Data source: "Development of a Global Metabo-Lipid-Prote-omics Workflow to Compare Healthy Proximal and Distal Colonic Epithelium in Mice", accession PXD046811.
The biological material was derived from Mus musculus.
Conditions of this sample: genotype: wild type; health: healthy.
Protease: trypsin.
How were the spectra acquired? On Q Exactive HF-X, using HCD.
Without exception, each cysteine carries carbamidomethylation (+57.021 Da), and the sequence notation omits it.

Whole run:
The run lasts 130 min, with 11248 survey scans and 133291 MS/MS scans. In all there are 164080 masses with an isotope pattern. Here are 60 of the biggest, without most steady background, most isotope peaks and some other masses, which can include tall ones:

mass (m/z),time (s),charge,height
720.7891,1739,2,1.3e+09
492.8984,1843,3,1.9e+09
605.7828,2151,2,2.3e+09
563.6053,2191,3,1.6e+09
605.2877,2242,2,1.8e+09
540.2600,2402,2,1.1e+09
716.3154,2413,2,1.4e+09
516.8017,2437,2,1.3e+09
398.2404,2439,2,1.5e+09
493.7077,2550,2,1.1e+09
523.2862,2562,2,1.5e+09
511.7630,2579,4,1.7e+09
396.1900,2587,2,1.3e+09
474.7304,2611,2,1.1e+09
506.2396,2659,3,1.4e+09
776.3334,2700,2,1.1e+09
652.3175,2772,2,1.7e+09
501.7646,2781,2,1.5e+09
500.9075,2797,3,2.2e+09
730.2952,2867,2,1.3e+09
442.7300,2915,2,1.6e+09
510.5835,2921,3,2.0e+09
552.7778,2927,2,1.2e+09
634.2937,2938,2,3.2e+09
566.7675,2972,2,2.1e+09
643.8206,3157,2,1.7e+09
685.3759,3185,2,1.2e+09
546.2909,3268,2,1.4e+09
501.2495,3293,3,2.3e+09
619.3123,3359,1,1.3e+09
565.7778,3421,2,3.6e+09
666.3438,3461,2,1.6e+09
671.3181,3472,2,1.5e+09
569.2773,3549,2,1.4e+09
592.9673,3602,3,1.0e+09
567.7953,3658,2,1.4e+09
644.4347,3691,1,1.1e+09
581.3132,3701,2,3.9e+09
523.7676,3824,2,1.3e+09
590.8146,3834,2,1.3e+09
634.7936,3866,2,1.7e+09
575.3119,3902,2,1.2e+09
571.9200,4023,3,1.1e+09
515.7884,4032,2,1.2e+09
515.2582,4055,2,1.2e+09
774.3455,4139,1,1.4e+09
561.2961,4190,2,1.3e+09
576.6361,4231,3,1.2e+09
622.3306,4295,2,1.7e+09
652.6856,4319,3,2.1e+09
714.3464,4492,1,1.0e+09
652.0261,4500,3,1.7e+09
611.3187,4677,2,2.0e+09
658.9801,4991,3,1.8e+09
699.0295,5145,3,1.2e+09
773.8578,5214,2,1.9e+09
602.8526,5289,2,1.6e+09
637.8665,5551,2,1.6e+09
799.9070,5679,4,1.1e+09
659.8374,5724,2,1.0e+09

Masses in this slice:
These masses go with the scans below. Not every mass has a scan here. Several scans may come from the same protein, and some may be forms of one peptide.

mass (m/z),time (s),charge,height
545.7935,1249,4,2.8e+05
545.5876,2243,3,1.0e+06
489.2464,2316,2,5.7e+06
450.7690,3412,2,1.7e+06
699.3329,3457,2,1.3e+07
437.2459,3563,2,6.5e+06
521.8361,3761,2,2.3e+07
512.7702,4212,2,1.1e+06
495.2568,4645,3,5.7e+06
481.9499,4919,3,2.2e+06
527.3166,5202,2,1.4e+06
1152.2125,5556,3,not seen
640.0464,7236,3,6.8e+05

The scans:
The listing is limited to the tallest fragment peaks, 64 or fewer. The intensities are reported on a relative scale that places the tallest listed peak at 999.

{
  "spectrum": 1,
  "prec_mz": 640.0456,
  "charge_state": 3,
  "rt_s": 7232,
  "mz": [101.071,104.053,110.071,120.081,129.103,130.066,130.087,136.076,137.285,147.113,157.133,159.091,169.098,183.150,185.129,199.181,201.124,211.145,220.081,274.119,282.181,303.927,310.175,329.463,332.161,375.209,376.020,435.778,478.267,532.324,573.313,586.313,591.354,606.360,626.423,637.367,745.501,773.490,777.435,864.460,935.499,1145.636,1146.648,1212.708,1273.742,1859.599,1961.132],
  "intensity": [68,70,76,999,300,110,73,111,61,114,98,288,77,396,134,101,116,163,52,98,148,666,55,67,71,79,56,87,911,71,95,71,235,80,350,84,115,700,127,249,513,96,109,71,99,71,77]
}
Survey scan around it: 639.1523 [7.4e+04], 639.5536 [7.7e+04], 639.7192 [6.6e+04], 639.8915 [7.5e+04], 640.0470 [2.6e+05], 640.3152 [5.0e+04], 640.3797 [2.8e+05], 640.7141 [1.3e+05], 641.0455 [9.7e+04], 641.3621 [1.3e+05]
Peak identities:
y1 +K 147.113
y2 +Y 310.175
y4 +PA 478.267
y5 +L 591.354
y6 +W 777.435
y7 +S 864.460
y8 +A 935.499
y10 +PI 1145.636
y10²⁺ 573.313
b6 626.423
b7 +F 773.490
b8²⁺ +P 435.778
y1-H2O 129.103
y1-NH3 130.087
a7 745.501
IA-CO internal 157.133
PA internal 169.098
PI-CO internal 183.150
IA internal 185.129
LS internal 201.124
PI internal 211.145
SW internal 274.119
PIA internal 282.181
PAY internal 332.161
imm(F) 120.081
imm(Y) 136.076
imm(W) 159.091
y10 13C 1146.648
Likeliest peptide: KIALSLFPIASWLPAYK
P(correct): 0.99
Protein: Chloride anion exchanger (Slc26a3, Q9WVC8)

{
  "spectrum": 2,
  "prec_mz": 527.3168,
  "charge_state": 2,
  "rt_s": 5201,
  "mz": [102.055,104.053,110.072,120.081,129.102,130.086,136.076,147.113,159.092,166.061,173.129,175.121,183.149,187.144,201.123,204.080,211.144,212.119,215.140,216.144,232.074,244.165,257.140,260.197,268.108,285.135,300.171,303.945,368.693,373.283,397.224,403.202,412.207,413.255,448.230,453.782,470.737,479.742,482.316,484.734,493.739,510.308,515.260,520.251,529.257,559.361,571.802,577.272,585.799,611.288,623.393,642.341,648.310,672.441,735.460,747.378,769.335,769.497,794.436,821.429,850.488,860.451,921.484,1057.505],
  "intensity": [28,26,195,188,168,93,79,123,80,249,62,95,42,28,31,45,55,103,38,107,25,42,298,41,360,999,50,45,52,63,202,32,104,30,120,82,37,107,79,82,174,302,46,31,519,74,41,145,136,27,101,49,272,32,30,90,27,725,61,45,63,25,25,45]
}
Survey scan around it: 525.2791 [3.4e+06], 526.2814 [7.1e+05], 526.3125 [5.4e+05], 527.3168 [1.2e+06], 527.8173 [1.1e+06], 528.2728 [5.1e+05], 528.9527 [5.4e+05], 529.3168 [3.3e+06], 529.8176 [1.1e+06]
Peak identities:
y1 +K 147.113
y2 +I 260.197
y3 +L 373.283
y4 +W 559.361
y5 +L 672.441
y6 +P 769.497
y7²⁺ +H 453.782
b2 +FH 285.135
b6 794.436
y1-H2O 129.102
y1-NH3 130.086
a2 257.140
PLW internal 397.224
LWL internal 413.255
PLWL internal 510.308
PLWLI internal 623.393
imm(H) 110.072
imm(F) 120.081
imm(W) 159.092
Likeliest peptide: FHPLWLIK
P(correct): 0.99
Protein: Phenylalanine--tRNA ligase, mitochondrial (Fars2, Q99M01)

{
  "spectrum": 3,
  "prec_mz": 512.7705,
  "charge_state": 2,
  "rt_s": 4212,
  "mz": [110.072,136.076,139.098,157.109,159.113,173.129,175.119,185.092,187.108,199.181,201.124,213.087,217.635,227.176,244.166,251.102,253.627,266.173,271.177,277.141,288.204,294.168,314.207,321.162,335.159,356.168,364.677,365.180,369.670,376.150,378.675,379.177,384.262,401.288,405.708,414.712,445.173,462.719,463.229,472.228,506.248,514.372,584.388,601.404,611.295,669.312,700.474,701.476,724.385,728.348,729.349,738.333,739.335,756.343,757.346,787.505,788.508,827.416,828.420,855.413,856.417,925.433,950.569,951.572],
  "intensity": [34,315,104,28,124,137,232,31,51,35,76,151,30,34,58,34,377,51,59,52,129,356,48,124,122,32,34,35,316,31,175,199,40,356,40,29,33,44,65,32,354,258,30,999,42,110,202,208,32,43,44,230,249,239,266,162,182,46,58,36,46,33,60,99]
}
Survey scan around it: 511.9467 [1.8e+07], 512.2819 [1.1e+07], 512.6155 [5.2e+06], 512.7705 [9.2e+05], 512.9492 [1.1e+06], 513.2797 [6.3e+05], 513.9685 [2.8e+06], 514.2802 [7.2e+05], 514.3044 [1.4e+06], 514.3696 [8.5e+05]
Peak identities:
y1 +R 175.119
y4 +CLY 611.295
y5 +L 724.385
y1-H2O 157.109
y2-NH3 321.162
imm(Y) 136.076
Likeliest peptide: EAVLCLYR at M+1
P(correct): 0.30
Protein: Predicted gene, 55359 (Gm55359, A0A2I3BQS8), if the peptide is right

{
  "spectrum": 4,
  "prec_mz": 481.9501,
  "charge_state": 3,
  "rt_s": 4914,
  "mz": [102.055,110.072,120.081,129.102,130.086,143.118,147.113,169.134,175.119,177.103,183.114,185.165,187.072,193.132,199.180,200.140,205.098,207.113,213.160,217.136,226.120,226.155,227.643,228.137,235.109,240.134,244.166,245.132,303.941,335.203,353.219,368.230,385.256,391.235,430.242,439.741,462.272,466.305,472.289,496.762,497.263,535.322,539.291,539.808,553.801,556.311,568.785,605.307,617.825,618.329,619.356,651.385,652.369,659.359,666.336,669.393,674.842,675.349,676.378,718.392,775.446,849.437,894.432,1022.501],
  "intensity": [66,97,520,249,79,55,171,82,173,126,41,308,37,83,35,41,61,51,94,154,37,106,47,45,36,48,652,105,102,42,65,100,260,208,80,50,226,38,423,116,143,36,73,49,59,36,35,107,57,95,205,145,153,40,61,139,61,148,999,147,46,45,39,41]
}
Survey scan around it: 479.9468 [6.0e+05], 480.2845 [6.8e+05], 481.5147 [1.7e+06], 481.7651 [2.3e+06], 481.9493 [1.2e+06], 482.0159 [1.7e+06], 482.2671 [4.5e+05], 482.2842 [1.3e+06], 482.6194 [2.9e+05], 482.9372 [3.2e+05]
Peak identities:
y1 +R 175.119
y3 +PL 385.256
y3²⁺ 193.132
y4 +S 472.289
y5 +F 619.356
y6 +G 676.378
y7 +V 775.446
b6 669.393
b6²⁺ 335.203
y3-NH3 368.230
y4-H2O²⁺ 227.643
y4-NH3²⁺ 228.137
b2-NH3 240.134
b3-NH3 353.219
b4-NH3 466.305
b6-H2O 651.385
b6-NH3 652.369
GF-CO internal 177.103
DA internal 187.072
GF internal 205.098
FS-CO internal 207.113
FS internal 235.109
imm(F) 120.081
Likeliest peptide: QKLIDAVGFSPLR
P(correct): 0.99
Protein: Chloride anion exchanger (Slc26a3, Q9WVC8)

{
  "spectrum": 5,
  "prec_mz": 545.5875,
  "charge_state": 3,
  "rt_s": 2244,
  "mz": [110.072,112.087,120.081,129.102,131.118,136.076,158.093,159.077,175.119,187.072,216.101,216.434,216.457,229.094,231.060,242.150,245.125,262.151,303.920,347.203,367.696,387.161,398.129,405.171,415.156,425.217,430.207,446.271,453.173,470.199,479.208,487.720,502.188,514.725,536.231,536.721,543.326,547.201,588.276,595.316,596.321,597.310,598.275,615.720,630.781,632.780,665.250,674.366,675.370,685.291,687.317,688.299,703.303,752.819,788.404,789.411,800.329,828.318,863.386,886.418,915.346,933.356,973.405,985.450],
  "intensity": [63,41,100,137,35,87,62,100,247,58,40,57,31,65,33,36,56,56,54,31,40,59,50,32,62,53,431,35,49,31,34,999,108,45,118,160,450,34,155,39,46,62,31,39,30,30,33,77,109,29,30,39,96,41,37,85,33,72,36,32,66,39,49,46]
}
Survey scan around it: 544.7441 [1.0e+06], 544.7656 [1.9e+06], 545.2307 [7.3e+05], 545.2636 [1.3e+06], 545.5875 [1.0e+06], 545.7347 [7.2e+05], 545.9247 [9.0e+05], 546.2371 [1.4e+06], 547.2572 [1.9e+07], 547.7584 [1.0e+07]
Peak identities:
y1 +R 175.119
y8 973.405
y10²⁺ +YK 632.780
b2 +LQ 242.150
y1-NH3 158.093
y11-H2O²⁺ 688.299
y12-NH3²⁺ 752.819
imm(R-NH3) 112.087
imm(Y) 136.076
Likeliest peptide: LQEYKDTCSTAYR
P(correct): 0.90
Protein: Exocyst complex component 4 (Exoc4, O35382)
Looks chimeric with: DANNMPVTAR, charge 2, m/z 544.76; its peaks: b2 187.072, y3 347.203, b4 415.156, y4 446.271, y5 543.326, y6 674.366, y7 788.404

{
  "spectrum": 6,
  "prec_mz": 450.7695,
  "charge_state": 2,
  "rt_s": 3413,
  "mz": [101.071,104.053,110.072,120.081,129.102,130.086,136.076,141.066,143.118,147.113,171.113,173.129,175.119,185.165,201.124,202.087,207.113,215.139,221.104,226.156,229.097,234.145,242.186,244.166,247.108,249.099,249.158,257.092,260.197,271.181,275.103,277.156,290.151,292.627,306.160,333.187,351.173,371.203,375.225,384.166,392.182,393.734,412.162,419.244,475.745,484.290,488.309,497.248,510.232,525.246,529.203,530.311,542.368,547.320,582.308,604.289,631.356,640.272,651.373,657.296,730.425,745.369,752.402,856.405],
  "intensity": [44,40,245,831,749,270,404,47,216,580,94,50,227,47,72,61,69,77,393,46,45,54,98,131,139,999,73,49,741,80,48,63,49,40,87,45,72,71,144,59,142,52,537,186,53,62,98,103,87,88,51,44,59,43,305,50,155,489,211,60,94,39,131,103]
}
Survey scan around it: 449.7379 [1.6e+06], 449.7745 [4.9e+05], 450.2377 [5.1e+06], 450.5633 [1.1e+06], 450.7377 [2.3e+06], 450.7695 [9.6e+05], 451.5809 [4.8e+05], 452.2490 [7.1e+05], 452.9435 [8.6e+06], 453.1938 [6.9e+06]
Peak identities:
y1 +K 147.113
y2 +S 234.145
y3 +H 371.203
y4 +L 484.290
y5 +F 631.356
y6 +V 730.425
b2 +GL 171.113
y1-H2O 129.102
y1-NH3 130.086
a2 143.118
a3 242.186
imm(H) 110.072
imm(F) 120.081
Likeliest peptide: GLVFLHSK
P(correct): 0.99
Protein: Predicted gene, 55359 (Gm55359, A0A2I3BQS8)

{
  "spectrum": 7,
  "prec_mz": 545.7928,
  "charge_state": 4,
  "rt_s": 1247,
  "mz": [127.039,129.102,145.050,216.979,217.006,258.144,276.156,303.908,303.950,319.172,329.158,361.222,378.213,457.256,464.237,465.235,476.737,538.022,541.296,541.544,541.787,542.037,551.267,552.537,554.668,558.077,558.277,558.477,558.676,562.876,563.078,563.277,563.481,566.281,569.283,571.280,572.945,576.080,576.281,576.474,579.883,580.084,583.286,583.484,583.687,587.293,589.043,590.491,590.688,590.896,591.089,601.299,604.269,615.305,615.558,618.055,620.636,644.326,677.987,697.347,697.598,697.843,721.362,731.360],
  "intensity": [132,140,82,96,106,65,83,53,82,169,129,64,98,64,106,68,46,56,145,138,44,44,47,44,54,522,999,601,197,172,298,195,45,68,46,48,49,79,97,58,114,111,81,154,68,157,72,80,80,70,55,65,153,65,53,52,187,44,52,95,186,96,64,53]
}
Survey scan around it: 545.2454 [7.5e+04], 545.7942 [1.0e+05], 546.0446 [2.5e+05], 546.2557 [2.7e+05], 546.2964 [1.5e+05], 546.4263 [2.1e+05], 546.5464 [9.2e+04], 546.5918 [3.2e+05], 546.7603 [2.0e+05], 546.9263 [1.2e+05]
Peak identities:
y2 +EK 276.156
y5 +PVD 587.293
y6 +G 644.326
y7 +S 731.360
y13²⁺ 721.362
b2 +EK 258.144
y1-H2O 129.102
y5-H2O 569.283
b6-H2O²⁺ 361.222
prec-H2O⁴⁺ 541.296
prec-NH3⁴⁺ 541.544
Likeliest peptide: EKKPQKPVKEEQSGPVDEK
P(correct): 0.90
Protein: Vacuolar protein sorting-associated protein 4B (Vps4b, P46467)

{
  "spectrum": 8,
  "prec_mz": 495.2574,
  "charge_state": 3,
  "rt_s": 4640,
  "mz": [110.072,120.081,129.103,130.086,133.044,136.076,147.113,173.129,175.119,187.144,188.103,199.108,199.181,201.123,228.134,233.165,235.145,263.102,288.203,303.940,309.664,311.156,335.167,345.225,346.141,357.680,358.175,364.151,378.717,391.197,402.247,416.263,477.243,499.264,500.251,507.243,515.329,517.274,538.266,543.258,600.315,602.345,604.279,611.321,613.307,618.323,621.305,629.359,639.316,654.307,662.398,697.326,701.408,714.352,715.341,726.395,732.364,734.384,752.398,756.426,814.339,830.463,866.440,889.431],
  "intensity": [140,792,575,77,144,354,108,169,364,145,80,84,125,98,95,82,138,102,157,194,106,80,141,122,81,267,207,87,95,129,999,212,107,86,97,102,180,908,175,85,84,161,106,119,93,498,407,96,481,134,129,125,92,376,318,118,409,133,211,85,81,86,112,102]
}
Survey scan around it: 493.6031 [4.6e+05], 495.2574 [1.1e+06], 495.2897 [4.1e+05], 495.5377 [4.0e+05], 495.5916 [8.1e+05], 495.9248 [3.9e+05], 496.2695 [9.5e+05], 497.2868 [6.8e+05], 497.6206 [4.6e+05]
Peak identities:
y1 +R 175.119
y2 +L 288.203
y3 +G 345.225
y4 +G 402.247
y5 +N(deam) 517.274
y6 +T 618.323
y6²⁺ 309.664
y7 +N 732.364
b3 +KFD 391.197
b4 +F 538.266
b5 +T 639.316
b6 +I 752.398
b7 +N 866.440
y5-NH3 500.251
y6-H2O 600.315
y7-H2O 714.352
y7-NH3 715.341
y7-H2O²⁺ 357.680
y7-NH3²⁺ 358.175
b5-H2O 621.305
b5-H2O²⁺ 311.156
b6-H2O 734.384
a5 611.321
IN internal 228.134
FD internal 263.102
DFT-H2O internal 346.141
DFT internal 364.151
imm(F) 120.081
Likeliest peptide: KFDFTINTN(deam)GGLR
P(correct): 0.99
Protein: Chloride anion exchanger (Slc26a3, Q9WVC8)

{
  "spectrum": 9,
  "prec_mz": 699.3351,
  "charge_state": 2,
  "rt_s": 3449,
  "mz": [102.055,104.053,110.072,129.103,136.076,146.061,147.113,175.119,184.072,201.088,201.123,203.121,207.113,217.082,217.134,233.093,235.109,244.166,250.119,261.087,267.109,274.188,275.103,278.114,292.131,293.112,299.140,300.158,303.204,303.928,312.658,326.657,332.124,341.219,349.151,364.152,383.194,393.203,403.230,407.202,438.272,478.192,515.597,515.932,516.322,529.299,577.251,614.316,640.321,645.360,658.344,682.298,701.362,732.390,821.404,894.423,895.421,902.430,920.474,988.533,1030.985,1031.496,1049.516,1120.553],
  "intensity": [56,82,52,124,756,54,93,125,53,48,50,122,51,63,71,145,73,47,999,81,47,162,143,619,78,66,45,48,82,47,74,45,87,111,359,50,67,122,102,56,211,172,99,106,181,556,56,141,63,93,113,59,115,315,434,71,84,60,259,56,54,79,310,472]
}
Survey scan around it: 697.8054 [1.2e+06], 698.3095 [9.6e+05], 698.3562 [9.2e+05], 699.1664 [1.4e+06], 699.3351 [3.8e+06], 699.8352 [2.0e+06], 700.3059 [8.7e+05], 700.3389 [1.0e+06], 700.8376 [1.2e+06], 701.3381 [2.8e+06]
Peak identities:
y1 +K 147.113
y3 +GV 303.204
y5 +PE 529.299
y6 +E 658.344
y7 +Y 821.404
y8 +V 920.474
y9 +E 1049.516
y10 +A 1120.553
b2 +NY 278.114
b3 +A 349.151
b4 +E 478.192
y1-H2O 129.103
y9-H2O 1031.496
b2-NH3 261.087
b3-NH3 332.124
a2 250.119
AE internal 201.088
YA-CO internal 207.113
YA internal 235.109
YE-H2O internal 275.103
YE internal 293.112
AEV internal 300.158
YAE internal 364.152
PEGV internal 383.194
imm(E) 102.055
imm(Y) 136.076
Likeliest peptide: NYAEVYEPEGVK
P(correct): 0.99
Protein: Chloride anion exchanger (Slc26a3, Q9WVC8)

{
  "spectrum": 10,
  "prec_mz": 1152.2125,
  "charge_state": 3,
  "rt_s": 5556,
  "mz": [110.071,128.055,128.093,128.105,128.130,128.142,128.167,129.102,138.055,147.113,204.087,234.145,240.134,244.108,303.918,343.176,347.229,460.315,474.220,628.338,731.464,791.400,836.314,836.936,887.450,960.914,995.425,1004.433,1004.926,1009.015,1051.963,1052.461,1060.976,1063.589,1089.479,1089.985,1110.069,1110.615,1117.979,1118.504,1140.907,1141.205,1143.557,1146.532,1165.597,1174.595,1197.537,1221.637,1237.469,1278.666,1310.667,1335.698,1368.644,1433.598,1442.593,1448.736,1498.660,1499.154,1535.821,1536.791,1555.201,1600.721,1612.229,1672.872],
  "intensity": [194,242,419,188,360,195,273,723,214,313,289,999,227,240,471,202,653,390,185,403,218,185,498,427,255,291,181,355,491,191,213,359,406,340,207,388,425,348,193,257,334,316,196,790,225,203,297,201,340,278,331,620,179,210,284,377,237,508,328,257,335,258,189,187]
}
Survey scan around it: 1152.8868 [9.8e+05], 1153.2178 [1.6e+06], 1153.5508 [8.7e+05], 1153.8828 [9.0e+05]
Peak identities: none made
Likeliest peptide: no confident match

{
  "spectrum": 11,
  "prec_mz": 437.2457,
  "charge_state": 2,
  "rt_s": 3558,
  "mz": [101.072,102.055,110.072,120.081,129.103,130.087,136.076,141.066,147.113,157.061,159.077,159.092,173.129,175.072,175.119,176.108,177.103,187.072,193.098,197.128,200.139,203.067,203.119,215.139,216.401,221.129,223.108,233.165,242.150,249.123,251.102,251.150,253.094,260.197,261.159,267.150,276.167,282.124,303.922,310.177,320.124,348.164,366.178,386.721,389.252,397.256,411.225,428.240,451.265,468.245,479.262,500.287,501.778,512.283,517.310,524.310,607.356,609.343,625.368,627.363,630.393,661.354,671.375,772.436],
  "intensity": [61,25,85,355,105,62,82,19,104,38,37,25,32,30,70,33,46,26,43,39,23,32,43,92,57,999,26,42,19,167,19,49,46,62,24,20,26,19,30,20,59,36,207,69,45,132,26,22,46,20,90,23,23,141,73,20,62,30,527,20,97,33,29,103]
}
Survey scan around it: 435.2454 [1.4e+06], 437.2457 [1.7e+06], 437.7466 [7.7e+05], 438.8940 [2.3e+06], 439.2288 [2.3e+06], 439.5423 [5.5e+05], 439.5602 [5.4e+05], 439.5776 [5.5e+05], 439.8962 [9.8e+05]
Peak identities:
y1 +K 147.113
y2 +L 260.197
y3 +H 397.256
y4 +D 512.283
y5 +L 625.368
y6 +F 772.436
y6²⁺ 386.721
b2 +TF 249.123
y1-H2O 129.103
y1-NH3 130.087
y5-H2O 607.356
a2 221.129
prec-H2O²⁺ 428.240
FL-CO internal 233.165
HL internal 251.150
DH internal 253.094
FL internal 261.159
LDH internal 366.178
LDHL internal 479.262
imm(H) 110.072
imm(F) 120.081
Likeliest peptide: TFLDHLK
P(correct): 0.99
Protein: Chloride anion exchanger (Slc26a3, Q9WVC8)

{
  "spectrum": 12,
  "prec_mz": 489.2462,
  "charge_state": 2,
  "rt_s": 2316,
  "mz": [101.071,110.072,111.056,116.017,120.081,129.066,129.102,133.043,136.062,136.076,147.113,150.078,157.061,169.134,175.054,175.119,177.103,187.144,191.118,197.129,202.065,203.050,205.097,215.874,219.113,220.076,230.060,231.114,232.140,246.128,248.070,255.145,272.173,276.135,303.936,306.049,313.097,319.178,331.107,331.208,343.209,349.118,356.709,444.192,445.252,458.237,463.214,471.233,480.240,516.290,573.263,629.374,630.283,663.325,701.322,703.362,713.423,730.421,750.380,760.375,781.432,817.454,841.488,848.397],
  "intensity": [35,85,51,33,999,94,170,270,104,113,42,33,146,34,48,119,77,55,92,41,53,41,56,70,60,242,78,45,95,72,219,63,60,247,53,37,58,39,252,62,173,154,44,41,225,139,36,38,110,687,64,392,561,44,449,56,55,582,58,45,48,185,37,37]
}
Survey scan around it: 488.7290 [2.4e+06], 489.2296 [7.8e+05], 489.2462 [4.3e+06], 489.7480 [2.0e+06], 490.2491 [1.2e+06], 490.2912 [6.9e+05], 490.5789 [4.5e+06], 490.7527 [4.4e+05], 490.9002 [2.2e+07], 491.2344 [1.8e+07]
Peak identities:
y1 +R 175.119
y2 +G 232.140
y3 +V 331.208
y4 +N 445.252
y5 +A 516.290
y6 +L 629.374
y7 +T 730.421
y8 +S 817.454
b2 +CS 248.070
b3 +T 349.118
y7-H2O²⁺ 356.709
b2-H2O 230.060
b3-H2O 331.107
b4-H2O 444.192
a1 133.043
a2 220.076
prec-H2O²⁺ 480.240
Likeliest peptide: CSTLANVGR
P(correct): 0.99
Protein: Chloride anion exchanger (Slc26a3, Q9WVC8)

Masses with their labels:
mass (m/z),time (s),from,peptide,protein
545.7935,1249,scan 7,EKKPQKPVKEEQSGPVDEK,Vps4b
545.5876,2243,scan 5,LQEYKDTCSTAYR,Exoc4
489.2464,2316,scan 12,CSTLANVGR,Slc26a3
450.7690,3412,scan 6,GLVFLHSK,"Predicted gene, 55359 (A0A2I3BQS8)"
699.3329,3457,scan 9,NYAEVYEPEGVK,Slc26a3
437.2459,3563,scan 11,TFLDHLK,Slc26a3
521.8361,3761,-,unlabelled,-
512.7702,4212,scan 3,EAVLCLYR at M+1 (only a guess),"Predicted gene, 55359 (A0A2I3BQS8), if the peptide is right"
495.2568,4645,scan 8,KFDFTINTN(deam)GGLR,Slc26a3
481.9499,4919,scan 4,QKLIDAVGFSPLR,Slc26a3
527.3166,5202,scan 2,FHPLWLIK,Fars2
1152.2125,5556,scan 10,unlabelled,-
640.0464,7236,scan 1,KIALSLFPIASWLPAYK,Slc26a3

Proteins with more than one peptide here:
- Scans 1, 4, 8, 9, 11 and 12: 6 peptides of Chloride anion exchanger (Slc26a3, Q9WVC8). These scans cover residues 34-40, 52-68, 501-509, 518-529, 547-559 and 733-745 of its 757 residues.